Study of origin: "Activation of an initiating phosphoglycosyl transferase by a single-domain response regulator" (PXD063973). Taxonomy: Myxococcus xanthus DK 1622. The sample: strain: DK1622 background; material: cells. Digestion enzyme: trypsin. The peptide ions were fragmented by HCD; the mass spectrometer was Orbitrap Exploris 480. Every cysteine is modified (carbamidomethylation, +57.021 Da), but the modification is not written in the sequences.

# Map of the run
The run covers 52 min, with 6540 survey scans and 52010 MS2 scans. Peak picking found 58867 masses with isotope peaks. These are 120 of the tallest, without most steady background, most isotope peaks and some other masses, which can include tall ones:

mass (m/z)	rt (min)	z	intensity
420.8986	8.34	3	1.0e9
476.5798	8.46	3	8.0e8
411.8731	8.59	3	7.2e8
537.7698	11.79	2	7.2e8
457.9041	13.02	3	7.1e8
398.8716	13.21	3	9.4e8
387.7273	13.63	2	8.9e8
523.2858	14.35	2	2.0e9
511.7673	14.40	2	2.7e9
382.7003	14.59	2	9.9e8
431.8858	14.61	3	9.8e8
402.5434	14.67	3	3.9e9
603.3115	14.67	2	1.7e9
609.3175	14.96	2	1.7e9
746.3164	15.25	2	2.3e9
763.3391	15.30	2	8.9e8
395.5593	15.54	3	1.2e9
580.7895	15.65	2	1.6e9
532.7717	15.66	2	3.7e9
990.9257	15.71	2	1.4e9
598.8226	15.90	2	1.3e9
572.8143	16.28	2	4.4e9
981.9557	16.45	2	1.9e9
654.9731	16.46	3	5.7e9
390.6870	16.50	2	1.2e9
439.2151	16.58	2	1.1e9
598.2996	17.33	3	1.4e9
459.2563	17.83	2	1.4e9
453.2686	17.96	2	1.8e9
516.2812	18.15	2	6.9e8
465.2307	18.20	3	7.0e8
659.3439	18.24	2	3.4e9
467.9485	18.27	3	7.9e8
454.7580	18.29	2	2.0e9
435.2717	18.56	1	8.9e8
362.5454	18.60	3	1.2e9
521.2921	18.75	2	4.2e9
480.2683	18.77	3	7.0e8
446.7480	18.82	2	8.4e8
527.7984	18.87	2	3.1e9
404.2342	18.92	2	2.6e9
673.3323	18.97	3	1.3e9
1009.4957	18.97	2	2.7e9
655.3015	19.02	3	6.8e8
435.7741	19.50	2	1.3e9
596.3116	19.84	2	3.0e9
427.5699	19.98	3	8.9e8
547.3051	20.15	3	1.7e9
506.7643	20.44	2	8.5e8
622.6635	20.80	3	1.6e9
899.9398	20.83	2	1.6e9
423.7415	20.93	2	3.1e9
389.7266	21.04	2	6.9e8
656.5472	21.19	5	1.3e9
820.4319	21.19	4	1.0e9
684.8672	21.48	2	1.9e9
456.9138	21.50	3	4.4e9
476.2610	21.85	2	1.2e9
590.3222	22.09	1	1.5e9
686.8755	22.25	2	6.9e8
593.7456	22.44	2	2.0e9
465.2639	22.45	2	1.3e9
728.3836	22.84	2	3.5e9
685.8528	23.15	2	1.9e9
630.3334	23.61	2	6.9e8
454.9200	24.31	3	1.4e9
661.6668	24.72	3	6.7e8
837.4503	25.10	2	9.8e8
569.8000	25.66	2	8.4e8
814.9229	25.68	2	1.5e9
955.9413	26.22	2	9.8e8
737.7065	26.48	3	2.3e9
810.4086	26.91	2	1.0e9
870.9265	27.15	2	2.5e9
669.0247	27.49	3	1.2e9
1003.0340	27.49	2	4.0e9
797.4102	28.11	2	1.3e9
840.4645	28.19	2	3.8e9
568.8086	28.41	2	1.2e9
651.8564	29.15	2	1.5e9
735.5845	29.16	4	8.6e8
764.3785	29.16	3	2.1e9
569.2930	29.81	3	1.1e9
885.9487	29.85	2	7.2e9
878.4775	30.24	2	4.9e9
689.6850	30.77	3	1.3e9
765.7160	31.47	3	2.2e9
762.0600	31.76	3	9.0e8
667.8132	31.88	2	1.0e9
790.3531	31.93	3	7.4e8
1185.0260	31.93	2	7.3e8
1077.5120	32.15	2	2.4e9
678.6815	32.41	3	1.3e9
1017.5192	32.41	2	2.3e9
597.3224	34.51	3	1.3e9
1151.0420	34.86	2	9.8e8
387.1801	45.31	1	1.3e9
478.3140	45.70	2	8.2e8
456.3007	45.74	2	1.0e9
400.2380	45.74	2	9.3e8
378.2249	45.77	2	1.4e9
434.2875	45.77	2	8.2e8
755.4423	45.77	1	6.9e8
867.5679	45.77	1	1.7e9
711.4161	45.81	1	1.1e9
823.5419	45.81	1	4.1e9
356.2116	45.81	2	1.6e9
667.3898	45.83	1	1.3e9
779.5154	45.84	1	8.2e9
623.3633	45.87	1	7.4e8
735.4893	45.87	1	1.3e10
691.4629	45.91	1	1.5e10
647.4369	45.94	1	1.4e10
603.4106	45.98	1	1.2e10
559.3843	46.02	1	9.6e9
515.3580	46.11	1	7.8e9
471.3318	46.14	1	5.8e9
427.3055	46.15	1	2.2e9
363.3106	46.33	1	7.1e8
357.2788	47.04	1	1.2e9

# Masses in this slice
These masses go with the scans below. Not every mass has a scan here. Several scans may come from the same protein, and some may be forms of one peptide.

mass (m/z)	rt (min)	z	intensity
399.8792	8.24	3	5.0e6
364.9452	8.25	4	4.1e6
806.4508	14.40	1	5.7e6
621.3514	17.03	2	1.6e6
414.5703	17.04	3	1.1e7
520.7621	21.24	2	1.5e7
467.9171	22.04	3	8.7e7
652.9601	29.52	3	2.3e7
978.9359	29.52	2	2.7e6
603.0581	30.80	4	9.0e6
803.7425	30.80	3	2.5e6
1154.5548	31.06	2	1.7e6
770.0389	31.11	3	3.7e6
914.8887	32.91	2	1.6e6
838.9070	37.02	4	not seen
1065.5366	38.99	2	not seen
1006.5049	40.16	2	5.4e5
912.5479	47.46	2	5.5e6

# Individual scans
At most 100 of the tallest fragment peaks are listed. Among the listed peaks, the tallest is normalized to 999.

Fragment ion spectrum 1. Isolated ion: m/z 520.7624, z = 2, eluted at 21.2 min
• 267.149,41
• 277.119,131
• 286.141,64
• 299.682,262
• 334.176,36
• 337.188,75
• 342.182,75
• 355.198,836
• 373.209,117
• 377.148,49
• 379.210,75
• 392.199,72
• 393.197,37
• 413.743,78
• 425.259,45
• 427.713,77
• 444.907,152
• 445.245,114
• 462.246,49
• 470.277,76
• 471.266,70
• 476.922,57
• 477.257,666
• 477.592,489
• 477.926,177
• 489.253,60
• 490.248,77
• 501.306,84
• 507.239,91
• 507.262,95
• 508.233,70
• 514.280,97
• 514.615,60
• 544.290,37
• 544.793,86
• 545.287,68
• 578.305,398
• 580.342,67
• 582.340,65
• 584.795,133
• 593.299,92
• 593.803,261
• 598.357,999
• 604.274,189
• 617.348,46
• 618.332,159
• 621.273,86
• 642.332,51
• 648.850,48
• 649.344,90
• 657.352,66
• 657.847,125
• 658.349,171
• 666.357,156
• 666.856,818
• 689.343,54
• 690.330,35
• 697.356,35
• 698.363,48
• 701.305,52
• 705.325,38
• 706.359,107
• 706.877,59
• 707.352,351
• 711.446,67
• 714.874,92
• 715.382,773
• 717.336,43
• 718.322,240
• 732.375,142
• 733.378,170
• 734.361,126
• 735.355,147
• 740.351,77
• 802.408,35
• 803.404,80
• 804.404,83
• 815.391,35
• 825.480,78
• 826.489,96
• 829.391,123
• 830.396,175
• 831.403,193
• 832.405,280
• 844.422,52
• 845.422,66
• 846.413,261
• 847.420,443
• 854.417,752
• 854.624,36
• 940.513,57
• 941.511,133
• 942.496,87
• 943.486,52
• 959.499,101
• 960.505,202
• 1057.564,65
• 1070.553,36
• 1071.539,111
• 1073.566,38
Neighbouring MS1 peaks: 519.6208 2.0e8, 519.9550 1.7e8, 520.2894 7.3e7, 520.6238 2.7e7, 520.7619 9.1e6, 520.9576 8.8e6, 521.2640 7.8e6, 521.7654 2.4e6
Proposed peptide: SVFEAQGFR [high, 90%]
Labelled peaks: 334.176 (b3) | 379.210 (y3) | 427.713 (y7 2+) | 490.248 (y4-NH3) | 507.262 (y4) | 578.305 (y5) | 689.343 (y6-H2O) | 690.330 (y6-NH3) | 707.352 (y6) | 854.417 (y7)
Likely also present: KPPFFDNLPKEPK/3 at m/z 519.62, with 373.209 (y3) | 470.277 (b4) | 501.306 (y4) | 598.357 (y5) | 617.348 (b5) | 711.446 (y6) | 732.375 (b6) | 825.480 (y7) | 846.413 (b7) | 940.513 (y8) | 959.499 (b8)

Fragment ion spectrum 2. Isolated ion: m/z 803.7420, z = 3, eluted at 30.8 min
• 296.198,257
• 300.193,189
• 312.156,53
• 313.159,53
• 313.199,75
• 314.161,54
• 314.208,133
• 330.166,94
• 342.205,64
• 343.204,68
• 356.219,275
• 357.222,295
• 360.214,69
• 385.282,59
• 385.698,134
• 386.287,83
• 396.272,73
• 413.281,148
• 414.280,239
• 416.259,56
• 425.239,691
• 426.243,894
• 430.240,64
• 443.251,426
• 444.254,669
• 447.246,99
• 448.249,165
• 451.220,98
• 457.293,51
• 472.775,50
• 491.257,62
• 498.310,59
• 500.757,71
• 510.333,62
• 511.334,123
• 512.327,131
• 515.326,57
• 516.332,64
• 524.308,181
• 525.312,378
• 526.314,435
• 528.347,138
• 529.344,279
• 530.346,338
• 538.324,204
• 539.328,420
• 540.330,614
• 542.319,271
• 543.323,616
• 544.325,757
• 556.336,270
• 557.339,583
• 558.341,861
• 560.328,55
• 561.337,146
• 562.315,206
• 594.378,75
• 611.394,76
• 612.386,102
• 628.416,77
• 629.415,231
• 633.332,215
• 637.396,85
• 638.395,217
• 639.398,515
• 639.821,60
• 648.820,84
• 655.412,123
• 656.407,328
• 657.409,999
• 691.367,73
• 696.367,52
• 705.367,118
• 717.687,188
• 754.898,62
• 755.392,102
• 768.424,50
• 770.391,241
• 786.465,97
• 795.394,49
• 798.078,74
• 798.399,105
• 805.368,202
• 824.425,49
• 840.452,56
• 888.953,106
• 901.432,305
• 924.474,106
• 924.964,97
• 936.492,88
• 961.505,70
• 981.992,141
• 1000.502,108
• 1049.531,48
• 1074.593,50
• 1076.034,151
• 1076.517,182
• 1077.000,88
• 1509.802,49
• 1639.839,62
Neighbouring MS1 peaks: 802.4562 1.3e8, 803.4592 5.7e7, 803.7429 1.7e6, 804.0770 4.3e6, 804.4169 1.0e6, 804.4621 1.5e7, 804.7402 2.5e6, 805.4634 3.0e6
Proposed peptide: VGRPGPSLGDVCTLVMHAASASAR [high, 90%]
Labelled peaks: 313.199 (b3) | 385.698 (y8 2+) | 451.220 (y9 2+) | 491.257 (y5) | 500.757 (y10 2+) | 633.332 (y7) | 639.821 (b13-H2O 2+) | 648.820 (b13 2+) | 696.367 (b14-H2O 2+) | 705.367 (b14 2+) | 754.898 (b15 2+) | 770.391 (y8) | 798.078 (precursor-NH3 3+) | 888.953 (b17 2+) | 901.432 (y9) | 924.474 (b18 2+) | 936.492 (b10) | 1000.502 (y10) | 1639.839 (b16)

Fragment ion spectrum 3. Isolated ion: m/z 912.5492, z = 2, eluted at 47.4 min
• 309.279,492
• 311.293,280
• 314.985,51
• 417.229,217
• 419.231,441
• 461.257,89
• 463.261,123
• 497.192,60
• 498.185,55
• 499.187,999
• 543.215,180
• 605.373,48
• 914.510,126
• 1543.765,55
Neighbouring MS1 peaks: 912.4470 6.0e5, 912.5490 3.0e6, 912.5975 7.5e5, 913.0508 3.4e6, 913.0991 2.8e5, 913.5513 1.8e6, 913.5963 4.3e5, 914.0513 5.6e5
Proposed peptide: unknown

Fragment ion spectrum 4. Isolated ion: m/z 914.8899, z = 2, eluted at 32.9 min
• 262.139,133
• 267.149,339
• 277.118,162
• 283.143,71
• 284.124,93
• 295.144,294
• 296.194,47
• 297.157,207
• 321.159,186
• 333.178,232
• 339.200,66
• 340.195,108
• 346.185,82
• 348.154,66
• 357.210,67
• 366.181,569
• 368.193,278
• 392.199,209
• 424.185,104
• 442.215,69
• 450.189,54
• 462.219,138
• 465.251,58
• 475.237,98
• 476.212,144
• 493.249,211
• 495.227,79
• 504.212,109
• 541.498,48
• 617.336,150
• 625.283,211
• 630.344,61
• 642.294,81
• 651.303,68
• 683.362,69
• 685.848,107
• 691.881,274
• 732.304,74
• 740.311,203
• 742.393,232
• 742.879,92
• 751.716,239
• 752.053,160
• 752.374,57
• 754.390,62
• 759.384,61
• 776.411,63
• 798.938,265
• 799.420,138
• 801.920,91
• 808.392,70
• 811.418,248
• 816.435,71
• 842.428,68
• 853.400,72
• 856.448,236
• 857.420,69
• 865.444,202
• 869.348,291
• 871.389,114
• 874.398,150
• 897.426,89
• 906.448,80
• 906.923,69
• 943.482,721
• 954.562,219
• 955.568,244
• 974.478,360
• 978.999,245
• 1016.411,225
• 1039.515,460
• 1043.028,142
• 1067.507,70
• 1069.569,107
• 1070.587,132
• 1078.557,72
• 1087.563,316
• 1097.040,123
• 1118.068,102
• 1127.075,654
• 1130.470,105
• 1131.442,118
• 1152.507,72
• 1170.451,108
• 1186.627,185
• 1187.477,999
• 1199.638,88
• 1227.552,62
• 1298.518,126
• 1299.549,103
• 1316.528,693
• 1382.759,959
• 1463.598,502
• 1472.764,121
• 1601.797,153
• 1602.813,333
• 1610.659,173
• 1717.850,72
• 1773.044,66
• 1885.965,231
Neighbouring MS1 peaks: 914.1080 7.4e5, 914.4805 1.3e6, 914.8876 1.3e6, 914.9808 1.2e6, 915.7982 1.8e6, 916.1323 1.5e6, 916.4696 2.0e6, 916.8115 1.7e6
Proposed peptide: AFFFEGNFEDYEADK [very high, 99%]
Labelled peaks: 262.139 (y2) | 333.178 (y3) | 366.181 (b3) | 424.185 (internal-FFE) | 442.215 (internal-FFF) | 462.219 (y4) | 625.283 (y5) | 642.294 (b5) | 732.304 (y12 2+) | 740.311 (y6) | 869.348 (y7) | 1016.411 (y8) | 1130.470 (y9) | 1170.451 (y10-NH3) | 1187.477 (y10) | 1298.518 (y11-H2O) | 1316.528 (y11) | 1463.598 (y12) | 1610.659 (y13)

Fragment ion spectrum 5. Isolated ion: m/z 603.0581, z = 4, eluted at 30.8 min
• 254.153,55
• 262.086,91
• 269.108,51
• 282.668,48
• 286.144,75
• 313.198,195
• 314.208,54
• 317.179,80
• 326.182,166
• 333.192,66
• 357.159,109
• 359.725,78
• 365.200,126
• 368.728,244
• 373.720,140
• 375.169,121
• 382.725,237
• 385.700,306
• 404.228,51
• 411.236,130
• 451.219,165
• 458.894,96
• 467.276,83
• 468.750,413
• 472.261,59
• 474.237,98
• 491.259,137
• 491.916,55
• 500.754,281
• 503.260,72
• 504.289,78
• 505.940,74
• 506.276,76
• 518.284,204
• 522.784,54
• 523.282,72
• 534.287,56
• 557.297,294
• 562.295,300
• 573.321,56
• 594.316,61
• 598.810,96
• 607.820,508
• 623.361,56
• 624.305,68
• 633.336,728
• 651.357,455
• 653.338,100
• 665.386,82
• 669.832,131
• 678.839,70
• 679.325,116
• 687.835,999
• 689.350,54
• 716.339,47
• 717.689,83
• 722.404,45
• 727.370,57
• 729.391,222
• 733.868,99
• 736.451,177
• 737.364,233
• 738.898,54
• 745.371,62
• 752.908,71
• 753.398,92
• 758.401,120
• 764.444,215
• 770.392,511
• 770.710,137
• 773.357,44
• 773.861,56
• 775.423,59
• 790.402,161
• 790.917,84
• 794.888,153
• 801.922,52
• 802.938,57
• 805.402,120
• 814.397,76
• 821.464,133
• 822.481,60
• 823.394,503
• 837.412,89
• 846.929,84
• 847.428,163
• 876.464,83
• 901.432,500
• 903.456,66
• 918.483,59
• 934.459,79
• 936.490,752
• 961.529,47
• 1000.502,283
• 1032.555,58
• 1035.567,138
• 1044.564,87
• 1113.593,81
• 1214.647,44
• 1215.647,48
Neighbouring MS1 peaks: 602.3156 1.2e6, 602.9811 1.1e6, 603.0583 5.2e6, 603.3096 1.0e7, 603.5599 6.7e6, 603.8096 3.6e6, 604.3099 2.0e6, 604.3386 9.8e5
The same neutral mass as scan 2, at another charge and at about the same time. Shared peaks include scan 2's y5, y7, y8, y8 2+, y9, y9 2+, y10 and y10 2+.
Proposed peptide: VGRPGPSLGDVCTLVMHAASASAR [very high, 99%]
Labelled peaks: 262.086 (internal-CT) | 269.108 (internal-MH) | 282.668 (b6 2+) | 313.198 (b3) | 314.208 (internal-TLV) | 317.179 (b7-H2O 2+) | 326.182 (b7 2+) | 333.192 (y3) | 357.159 (internal-CTL-H2O) | 373.720 (b8-H2O 2+) | 375.169 (internal-CTL) | 382.725 (b8 2+) | 385.700 (y8 2+) | 404.228 (y4) | 411.236 (b9 2+) | 451.219 (y9 2+) | 458.894 (y13 3+) | 467.276 (b5) | 468.750 (b10 2+) | 474.237 (y5-NH3) | 491.259 (y5) | 491.916 (y14 3+) | 500.754 (y10 2+) | 518.284 (b11 2+) | 557.297 (y11 2+) | 562.295 (y6) | 598.810 (precursor-NH3 4+) | 607.820 (y12 2+) | 623.361 (a7) | 633.336 (y7) | 651.357 (b7) | 678.839 (y13-H2O 2+) | 679.325 (y13-NH3 2+) | 687.835 (y13 2+) | 736.451 (a8) | 737.364 (y14 2+) | 764.444 (b8) | 770.392 (y8) | 794.888 (y15 2+) | 814.397 (y16-H2O 2+) | 821.464 (b9) | 823.394 (y16 2+) | 901.432 (y9) | 918.483 (b10-H2O) | 936.490 (b10) | 1000.502 (y10) | 1035.567 (b11) | 1113.593 (y11) | 1214.647 (y12) | 1215.647 (y12 isotope)

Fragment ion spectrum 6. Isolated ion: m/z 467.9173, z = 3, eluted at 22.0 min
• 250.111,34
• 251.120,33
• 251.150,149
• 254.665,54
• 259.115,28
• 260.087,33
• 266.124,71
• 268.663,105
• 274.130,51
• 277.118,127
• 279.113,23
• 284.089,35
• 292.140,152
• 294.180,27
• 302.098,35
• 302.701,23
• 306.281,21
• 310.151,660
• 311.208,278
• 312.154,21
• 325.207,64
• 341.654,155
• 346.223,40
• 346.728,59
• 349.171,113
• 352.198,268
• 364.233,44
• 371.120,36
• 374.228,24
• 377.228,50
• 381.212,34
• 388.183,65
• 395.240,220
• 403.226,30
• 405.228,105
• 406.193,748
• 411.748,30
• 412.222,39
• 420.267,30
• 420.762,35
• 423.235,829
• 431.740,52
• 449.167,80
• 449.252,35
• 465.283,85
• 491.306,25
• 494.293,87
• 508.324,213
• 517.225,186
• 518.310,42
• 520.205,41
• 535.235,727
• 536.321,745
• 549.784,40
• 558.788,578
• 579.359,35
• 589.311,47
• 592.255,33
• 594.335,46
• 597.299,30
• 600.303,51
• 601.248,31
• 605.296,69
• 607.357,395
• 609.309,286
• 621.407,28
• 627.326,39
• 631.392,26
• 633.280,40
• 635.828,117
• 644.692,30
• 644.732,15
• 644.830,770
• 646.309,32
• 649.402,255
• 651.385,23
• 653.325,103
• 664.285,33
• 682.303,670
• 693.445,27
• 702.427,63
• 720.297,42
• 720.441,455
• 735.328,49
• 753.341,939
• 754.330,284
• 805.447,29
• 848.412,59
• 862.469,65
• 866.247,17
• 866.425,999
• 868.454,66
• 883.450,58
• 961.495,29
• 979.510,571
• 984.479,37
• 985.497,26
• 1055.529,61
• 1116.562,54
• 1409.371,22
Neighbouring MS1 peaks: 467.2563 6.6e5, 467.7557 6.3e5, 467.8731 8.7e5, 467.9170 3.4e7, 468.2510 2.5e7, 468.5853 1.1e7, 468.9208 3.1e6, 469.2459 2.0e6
Proposed peptide: IATHILAFEGDSK [very high, 99%]
Labelled peaks: 251.150 (internal-HI) | 259.115 (y5-H2O 2+) | 260.087 (internal-GDS) | 268.663 (b5 2+) | 277.118 (internal-FE) | 284.089 (internal-EGD-H2O) | 292.140 (internal-ATH-H2O) | 302.098 (internal-EGD) | 310.151 (internal-ATH) | 325.207 (b6 2+) | 341.654 (y6 2+) | 349.171 (y3) | 352.198 (internal-THI) | 364.233 (internal-HIL) | 388.183 (y4-H2O) | 395.240 (a4) | 405.228 (b4-H2O) | 406.193 (y4) | 423.235 (b4) | 449.167 (internal-FEGD) | 465.283 (internal-THIL) | 508.324 (a5) | 517.225 (y5-H2O) | 518.310 (b5-H2O) | 535.235 (y5) | 536.321 (b5) | 549.784 (y10-H2O 2+) | 558.788 (y10 2+) | 600.303 (y11-H2O 2+) | 609.309 (y11 2+) | 621.407 (a6) | 631.392 (b6-H2O) | 635.828 (y12-H2O 2+) | 644.830 (y12 2+) | 649.402 (b6) | 682.303 (y6) | 702.427 (b7-H2O) | 720.441 (b7) | 735.328 (y7-H2O) | 753.341 (y7) | 848.412 (y8-H2O) | 866.425 (y8) | 961.495 (y9-H2O) | 979.510 (y9) | 1116.562 (y10)

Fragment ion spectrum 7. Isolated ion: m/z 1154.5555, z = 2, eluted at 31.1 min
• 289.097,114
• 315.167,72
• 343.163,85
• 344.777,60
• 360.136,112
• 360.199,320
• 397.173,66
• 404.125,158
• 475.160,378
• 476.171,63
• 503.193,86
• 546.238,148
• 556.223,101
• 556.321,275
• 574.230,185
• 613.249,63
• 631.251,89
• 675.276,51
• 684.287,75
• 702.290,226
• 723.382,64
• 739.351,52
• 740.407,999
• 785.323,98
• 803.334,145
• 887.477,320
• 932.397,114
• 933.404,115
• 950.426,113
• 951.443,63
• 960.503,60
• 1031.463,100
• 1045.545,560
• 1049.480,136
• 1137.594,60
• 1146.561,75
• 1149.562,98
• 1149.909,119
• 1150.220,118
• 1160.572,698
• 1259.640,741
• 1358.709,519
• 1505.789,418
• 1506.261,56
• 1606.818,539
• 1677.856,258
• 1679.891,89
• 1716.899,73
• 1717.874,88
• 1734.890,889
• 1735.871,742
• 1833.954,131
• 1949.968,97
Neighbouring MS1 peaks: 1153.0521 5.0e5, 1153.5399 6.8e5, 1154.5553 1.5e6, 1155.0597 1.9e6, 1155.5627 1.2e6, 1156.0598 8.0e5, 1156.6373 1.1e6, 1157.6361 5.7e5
Proposed peptide: ACQDVGATFVVDGTFPSPVGQR [very high, 99%]
Labelled peaks: 289.097 (internal-CQ) | 343.163 (internal-QDV) | 360.136 (b3) | 360.199 (y3) | 404.125 (internal-CQD) | 475.160 (b4) | 503.193 (internal-CQDV) | 546.238 (a5) | 556.223 (b5-H2O) | 556.321 (y5) | 574.230 (b5) | 631.251 (b6) | 702.290 (b7) | 723.382 (y7-NH3) | 740.407 (y7) | 785.323 (b8-H2O) | 803.334 (b8) | 887.477 (y8) | 932.397 (b9-H2O) | 933.404 (b9-H2O isotope) | 1031.463 (b10-H2O) | 1045.545 (y10) | 1049.480 (b10) | 1160.572 (y11) | 1259.640 (y12) | 1358.709 (y13) | 1505.789 (y14) | 1606.818 (y15) | 1677.856 (y16) | 1734.890 (y17) | 1833.954 (y18)

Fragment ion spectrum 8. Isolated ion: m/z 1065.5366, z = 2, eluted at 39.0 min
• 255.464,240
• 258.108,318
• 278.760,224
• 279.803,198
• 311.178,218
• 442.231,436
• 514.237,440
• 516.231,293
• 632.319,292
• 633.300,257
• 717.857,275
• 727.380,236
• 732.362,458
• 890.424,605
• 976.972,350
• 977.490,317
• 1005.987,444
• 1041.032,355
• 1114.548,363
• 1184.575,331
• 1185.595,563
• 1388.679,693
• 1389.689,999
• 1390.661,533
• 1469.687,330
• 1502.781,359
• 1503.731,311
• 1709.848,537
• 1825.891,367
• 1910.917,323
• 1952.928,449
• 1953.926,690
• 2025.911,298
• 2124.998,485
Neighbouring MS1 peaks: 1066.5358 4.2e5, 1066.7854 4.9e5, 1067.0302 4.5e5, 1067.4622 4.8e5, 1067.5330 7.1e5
Proposed peptide: SLEDALLGFAGCAVVISHDR [high, 90%]
Labelled peaks: 514.237 (y4) | 516.231 (b5) | 1184.575 (y11) | 1388.679 (y13) | 1389.689 (y13 isotope) | 1503.731 (b15)

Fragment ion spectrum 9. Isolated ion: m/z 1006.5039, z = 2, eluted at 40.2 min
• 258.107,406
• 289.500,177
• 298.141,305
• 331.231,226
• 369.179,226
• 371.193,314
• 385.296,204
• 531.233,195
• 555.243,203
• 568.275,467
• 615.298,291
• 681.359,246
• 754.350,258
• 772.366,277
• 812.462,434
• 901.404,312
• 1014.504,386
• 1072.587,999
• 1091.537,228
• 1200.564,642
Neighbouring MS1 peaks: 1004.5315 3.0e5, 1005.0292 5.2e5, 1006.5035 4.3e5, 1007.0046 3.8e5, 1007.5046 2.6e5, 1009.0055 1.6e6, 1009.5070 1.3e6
Proposed peptide: not identified

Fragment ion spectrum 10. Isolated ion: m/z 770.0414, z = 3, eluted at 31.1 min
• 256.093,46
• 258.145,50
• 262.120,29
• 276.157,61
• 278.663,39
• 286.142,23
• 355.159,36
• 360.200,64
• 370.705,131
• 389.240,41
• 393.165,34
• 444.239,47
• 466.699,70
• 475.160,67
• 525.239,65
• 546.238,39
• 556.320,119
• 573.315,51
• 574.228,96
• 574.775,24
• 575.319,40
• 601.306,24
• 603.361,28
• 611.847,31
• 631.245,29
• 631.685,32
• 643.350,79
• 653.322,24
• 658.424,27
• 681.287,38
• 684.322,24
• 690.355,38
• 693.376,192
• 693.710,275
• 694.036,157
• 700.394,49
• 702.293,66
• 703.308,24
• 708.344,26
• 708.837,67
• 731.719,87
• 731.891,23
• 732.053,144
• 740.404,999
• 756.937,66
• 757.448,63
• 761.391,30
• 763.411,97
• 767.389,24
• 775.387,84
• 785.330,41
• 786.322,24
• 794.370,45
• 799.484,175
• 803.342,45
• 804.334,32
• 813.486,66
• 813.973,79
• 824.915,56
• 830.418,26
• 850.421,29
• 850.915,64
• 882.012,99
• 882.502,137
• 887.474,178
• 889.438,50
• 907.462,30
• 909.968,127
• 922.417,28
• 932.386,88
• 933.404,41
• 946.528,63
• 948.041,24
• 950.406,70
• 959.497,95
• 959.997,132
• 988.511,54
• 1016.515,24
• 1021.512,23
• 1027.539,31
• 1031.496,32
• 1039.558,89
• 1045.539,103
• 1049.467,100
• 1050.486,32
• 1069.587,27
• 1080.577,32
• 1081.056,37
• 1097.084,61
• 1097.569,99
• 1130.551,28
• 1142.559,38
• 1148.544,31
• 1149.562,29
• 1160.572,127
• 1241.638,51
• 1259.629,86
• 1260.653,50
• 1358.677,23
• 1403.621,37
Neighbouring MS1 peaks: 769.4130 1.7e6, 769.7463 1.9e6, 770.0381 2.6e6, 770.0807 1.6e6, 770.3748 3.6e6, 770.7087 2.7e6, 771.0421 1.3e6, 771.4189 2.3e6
The same neutral mass as scan 7, in a different charge state and at about the same time. The peaks in common include scan 7's b10, y3, y5, y7, y8, y10, y11 and y12.
Proposed peptide: ACQDVGATFVVDGTFPSPVGQR [very high, 99%]
Labelled peaks: 278.663 (y5 2+) | 360.200 (y3) | 370.705 (y7 2+) | 444.239 (y8 2+) | 475.160 (b4) | 556.320 (y5) | 574.228 (b5) | 631.245 (b6) | 643.350 (y6) | 702.293 (b7) | 740.404 (y7) | 785.330 (b8-H2O) | 786.322 (b8-NH3) | 803.342 (b8) | 830.418 (y16-H2O 2+) | 887.474 (y8) | 932.386 (b9-H2O) | 950.406 (b9) | 988.511 (y9) | 1027.539 (y10-H2O) | 1045.539 (y10) | 1049.467 (b10) | 1142.559 (y11-H2O) | 1148.544 (b11) | 1160.572 (y11) | 1241.638 (y12-H2O) | 1259.629 (y12) | 1403.621 (b14-H2O)
Likely also present: LDGEEHLILREEDVLGVIEK/3 at m/z 769.41, with 276.157 (y2) | 286.142 (b3) | 389.240 (y3) | 681.287 (b6) | 794.370 (b7)

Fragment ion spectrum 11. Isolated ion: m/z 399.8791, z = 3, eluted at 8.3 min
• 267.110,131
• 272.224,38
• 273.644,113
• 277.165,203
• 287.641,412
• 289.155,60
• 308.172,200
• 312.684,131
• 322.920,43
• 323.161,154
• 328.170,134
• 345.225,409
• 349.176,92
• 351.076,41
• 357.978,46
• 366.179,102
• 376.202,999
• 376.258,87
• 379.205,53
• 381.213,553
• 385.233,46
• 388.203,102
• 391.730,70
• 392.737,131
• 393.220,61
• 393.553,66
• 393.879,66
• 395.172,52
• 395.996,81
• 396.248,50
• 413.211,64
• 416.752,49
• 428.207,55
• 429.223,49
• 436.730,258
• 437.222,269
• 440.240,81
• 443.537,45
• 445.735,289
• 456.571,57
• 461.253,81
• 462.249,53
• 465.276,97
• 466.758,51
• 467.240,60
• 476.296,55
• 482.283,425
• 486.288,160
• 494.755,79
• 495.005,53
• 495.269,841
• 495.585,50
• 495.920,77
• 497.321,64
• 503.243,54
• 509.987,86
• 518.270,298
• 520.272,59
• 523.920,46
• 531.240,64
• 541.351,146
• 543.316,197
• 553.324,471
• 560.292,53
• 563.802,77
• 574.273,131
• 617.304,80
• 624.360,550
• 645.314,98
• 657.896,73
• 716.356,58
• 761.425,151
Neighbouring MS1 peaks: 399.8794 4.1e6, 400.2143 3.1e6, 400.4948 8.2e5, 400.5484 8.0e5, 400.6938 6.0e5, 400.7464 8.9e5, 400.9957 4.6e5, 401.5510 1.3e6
Proposed peptide: AHVEHAAHVAR [very high, 99%]
Labelled peaks: 267.110 (internal-EH) | 277.165 (y5 2+) | 287.641 (b5 2+) | 308.172 (b3) | 312.684 (y6 2+) | 323.161 (b6 2+) | 345.225 (y3) | 366.179 (internal-HVE) | 376.202 (y10 3+) | 381.213 (y7 2+) | 393.879 (precursor-H2O 3+) | 436.730 (y8-H2O 2+) | 437.222 (b4) | 445.735 (y8 2+) | 482.283 (y4) | 495.269 (y9 2+) | 553.324 (y5) | 563.802 (y10 2+) | 574.273 (b5) | 624.360 (y6) | 645.314 (b6) | 716.356 (b7) | 761.425 (y7)

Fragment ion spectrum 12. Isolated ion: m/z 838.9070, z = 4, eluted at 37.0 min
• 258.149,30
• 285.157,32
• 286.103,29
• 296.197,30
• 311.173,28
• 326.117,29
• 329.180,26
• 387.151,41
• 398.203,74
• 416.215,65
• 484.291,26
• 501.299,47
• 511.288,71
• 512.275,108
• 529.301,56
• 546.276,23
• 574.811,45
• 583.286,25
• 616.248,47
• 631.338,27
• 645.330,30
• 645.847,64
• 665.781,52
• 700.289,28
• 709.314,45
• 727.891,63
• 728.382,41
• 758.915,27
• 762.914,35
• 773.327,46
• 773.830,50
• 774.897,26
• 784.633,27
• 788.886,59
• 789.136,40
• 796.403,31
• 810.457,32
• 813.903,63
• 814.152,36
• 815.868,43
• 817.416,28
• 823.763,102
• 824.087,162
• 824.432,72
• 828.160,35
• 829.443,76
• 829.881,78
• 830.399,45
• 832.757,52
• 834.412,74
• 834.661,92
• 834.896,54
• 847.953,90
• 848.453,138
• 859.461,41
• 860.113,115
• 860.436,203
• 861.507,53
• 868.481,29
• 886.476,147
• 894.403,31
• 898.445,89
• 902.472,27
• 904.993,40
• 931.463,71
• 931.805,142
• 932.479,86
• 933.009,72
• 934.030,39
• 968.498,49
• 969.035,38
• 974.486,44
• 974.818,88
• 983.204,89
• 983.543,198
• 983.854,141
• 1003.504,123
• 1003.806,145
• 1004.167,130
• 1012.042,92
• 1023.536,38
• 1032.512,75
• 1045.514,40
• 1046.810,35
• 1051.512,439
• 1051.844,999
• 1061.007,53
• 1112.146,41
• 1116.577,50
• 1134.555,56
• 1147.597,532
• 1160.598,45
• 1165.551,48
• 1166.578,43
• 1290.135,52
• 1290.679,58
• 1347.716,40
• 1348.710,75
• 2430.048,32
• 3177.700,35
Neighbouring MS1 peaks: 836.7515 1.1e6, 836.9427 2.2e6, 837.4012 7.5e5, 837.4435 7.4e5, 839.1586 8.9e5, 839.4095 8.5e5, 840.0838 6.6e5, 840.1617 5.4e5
Proposed peptide: none found
Some peaks fit a peptide that may have been co-isolated: LSQSLPVLEYLEER/2 at m/z 838.45, with 329.180 (b3) | 416.215 (b4) | 529.301 (b5) | 1147.597 (y9) | 1347.716 (y11)

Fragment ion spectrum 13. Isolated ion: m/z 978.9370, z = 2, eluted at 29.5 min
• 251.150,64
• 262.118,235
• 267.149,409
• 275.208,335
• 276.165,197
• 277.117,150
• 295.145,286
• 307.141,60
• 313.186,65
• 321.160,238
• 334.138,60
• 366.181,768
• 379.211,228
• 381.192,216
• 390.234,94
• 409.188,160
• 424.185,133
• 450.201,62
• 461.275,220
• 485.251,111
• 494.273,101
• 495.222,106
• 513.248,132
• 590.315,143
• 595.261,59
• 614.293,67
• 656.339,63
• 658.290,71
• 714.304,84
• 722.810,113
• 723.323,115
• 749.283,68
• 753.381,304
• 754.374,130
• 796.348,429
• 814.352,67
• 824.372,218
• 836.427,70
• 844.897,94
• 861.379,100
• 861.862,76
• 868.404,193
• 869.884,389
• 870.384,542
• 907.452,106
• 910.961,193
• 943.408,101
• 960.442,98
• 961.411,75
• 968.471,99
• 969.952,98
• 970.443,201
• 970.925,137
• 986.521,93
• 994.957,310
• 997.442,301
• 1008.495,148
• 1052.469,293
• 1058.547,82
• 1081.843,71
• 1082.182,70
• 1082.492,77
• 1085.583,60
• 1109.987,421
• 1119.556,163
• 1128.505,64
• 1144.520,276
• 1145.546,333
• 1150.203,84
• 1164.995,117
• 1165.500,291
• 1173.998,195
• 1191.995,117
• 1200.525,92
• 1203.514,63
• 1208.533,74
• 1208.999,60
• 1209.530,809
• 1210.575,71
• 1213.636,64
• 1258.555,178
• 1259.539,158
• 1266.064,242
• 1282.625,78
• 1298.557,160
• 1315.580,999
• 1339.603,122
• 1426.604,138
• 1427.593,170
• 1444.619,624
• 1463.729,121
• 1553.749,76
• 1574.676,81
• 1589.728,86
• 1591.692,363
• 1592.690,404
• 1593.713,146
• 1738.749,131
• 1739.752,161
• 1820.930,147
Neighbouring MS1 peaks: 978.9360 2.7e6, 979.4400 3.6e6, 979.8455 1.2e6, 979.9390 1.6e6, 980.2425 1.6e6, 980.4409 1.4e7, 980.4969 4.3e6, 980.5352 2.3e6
Compared with scan 4, the neutral mass is about 128.09 Da heavier. The peaks in common include that scan's b3. Shifted by that mass: scan 4's y2 to 390.234 (y3 here), y3 to 461.275 (y4 here), y4 to 590.315 (y5 here), y5 to 753.381 (y6 here), y6 to 868.404 (y7 here).
Proposed peptide: AFFFEGNFEDYEADKK [very high, 99%]
Labelled peaks: 275.208 (y2) | 334.138 (internal-FEG) | 366.181 (b3) | 390.234 (y3) | 424.185 (internal-FFE) | 461.275 (y4) | 485.251 (a4) | 513.248 (b4) | 590.315 (y5) | 658.290 (y11 2+) | 714.304 (y12-NH3 2+) | 722.810 (y12 2+) | 753.381 (y6) | 796.348 (y13 2+) | 861.379 (y14-NH3 2+) | 868.404 (y7) | 869.884 (y14 2+) | 870.384 (y14 2+ isotope) | 943.408 (y15 2+) | 997.442 (y8) | 1144.520 (y9) | 1258.555 (y10) | 1298.557 (y11-NH3) | 1315.580 (y11) | 1426.604 (y12-H2O) | 1427.593 (y12-NH3) | 1444.619 (y12) | 1574.676 (y13-NH3) | 1591.692 (y13) | 1592.690 (y13 isotope) | 1738.749 (y14) | 1739.752 (y14 isotope)

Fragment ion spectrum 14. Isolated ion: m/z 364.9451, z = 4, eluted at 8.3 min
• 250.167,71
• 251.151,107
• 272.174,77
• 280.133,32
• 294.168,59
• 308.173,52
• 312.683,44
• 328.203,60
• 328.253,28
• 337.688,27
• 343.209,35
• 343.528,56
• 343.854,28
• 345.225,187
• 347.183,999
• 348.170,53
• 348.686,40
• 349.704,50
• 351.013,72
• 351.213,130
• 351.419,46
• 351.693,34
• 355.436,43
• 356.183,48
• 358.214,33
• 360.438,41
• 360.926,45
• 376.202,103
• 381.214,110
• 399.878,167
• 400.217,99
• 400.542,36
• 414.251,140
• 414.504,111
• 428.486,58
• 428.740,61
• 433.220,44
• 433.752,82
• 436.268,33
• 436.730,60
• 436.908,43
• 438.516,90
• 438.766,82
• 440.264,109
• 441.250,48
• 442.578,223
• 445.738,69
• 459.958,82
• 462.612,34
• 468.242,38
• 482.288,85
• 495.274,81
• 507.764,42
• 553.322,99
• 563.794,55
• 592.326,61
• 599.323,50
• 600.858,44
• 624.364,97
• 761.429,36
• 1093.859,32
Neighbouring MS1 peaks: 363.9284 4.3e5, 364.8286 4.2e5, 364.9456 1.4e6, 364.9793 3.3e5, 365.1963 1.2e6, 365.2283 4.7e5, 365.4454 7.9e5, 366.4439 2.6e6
Relative to scan 11, this peptide measures about 259.14 Da heavier. Recurring here: scan 11's y6, y6 2+, y7, y7 2+, y8 2+, y9 2+, y10 2+ and y10 3+.
Proposed peptide: MKAHVEHAAHVAR [very high, 99%]
Labelled peaks: 308.173 (internal-AHV) | 312.683 (y6 2+) | 328.203 (y3-NH3) | 345.225 (y3) | 360.438 (precursor-H2O 4+) | 376.202 (y10 3+) | 381.214 (y7 2+) | 399.878 (y11 3+) | 436.268 (internal-KAHV) | 436.730 (y8-H2O 2+) | 442.578 (y12 3+) | 445.738 (y8 2+) | 468.242 (b4) | 482.288 (y4) | 495.274 (y9 2+) | 553.322 (y5) | 563.794 (y10 2+) | 599.323 (y11 2+) | 624.364 (y6) | 761.429 (y7)

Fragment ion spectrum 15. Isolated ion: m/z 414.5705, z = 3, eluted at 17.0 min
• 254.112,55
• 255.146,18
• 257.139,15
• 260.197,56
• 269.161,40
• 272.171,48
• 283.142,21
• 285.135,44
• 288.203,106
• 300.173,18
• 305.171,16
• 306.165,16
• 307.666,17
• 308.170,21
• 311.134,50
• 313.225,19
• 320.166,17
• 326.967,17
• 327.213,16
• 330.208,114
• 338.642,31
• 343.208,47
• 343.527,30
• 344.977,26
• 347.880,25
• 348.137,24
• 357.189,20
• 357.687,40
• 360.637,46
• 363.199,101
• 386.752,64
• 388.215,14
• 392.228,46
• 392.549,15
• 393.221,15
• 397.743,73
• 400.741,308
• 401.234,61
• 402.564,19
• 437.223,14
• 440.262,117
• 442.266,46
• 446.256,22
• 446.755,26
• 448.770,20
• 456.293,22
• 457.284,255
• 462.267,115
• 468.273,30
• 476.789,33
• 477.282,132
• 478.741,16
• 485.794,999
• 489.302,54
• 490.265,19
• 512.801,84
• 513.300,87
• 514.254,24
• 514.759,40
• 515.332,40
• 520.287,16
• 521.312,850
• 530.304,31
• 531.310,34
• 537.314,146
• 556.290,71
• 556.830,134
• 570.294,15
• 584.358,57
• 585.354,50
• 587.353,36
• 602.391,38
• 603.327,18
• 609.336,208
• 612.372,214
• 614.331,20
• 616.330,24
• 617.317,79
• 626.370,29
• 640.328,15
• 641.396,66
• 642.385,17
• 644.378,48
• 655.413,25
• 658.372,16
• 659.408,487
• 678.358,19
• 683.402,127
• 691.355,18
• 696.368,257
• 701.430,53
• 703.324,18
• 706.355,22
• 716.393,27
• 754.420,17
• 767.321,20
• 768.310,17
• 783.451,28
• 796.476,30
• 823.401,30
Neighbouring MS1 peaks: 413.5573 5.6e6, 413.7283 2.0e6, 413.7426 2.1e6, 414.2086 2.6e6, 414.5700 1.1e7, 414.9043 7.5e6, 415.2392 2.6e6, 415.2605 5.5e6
Proposed peptide: EAAGIRENLIR [very high, 99%]
Labelled peaks: 254.112 (b3-H2O) | 288.203 (y2) | 311.134 (b4-H2O) | 327.213 (internal-GIR) | 347.880 (y9 3+) | 392.228 (y6-NH3 2+) | 400.741 (y6 2+) | 448.770 (y7-NH3 2+) | 457.284 (y7 2+) | 476.789 (y8-H2O 2+) | 477.282 (y8-NH3 2+) | 485.794 (y8 2+) | 512.801 (y9-NH3 2+) | 513.300 (y9-NH3 2+ isotope) | 515.332 (y4) | 521.312 (y9 2+) | 556.830 (y10 2+) | 644.378 (y5) | 783.451 (y6-NH3) | 823.401 (b8-H2O)
Likely also present: FHLTGM(ox)PPAPR/3 at m/z 413.88, with 272.171 (y2) | 285.135 (b2) | 343.208 (y3) | 440.262 (y4) | 537.314 (y5) | 556.290 (b5) | 703.324 (b6)

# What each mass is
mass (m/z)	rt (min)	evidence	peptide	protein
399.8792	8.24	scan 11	AHVEHAAHVAR	Cys/Met metabolism PLP-dependent enzyme (Q1DAY0)
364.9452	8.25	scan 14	MKAHVEHAAHVAR	Cys/Met metabolism PLP-dependent enzyme (Q1DAY0)
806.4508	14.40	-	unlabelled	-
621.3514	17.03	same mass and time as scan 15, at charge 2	EAAGIRENLIR	Cys/Met metabolism PLP-dependent enzyme (Q1DAY0)
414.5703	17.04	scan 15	EAAGIRENLIR	Cys/Met metabolism PLP-dependent enzyme (Q1DAY0)
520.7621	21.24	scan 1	SVFEAQGFR	Cys/Met metabolism PLP-dependent enzyme (Q1DAY0)
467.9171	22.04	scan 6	IATHILAFEGDSK	mac1
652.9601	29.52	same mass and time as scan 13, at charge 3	AFFFEGNFEDYEADKK	mac1
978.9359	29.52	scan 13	AFFFEGNFEDYEADKK	mac1
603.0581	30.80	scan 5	VGRPGPSLGDVCTLVMHAASASAR	Cys/Met metabolism PLP-dependent enzyme (Q1DAY0)
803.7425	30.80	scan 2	VGRPGPSLGDVCTLVMHAASASAR	Cys/Met metabolism PLP-dependent enzyme (Q1DAY0)
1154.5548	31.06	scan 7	ACQDVGATFVVDGTFPSPVGQR	Cys/Met metabolism PLP-dependent enzyme (Q1DAY0)
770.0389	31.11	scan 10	ACQDVGATFVVDGTFPSPVGQR	Cys/Met metabolism PLP-dependent enzyme (Q1DAY0)
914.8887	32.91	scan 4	AFFFEGNFEDYEADK	mac1
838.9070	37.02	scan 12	unlabelled	-
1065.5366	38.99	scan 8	SLEDALLGFAGCAVVISHDR	mac1
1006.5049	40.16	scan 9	unlabelled	-
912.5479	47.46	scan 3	unlabelled	-

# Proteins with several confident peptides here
- Scans 1, 2, 5, 7, 10, 11, 14 and 15: 6 peptides of Cys/Met metabolism PLP-dependent enzyme (MXAN_1955, Q1DAY0). These scans cover residues 89-97, 170-191, 259-271, 328-351 and 359-369 of its 394 residues.
- Scans 4, 6, 8 and 13: 4 peptides of Energy-dependent translational throttle protein EttA (mac1, Q1DEU5). These scans cover residues 485-504 and 510-538 of its 559 residues.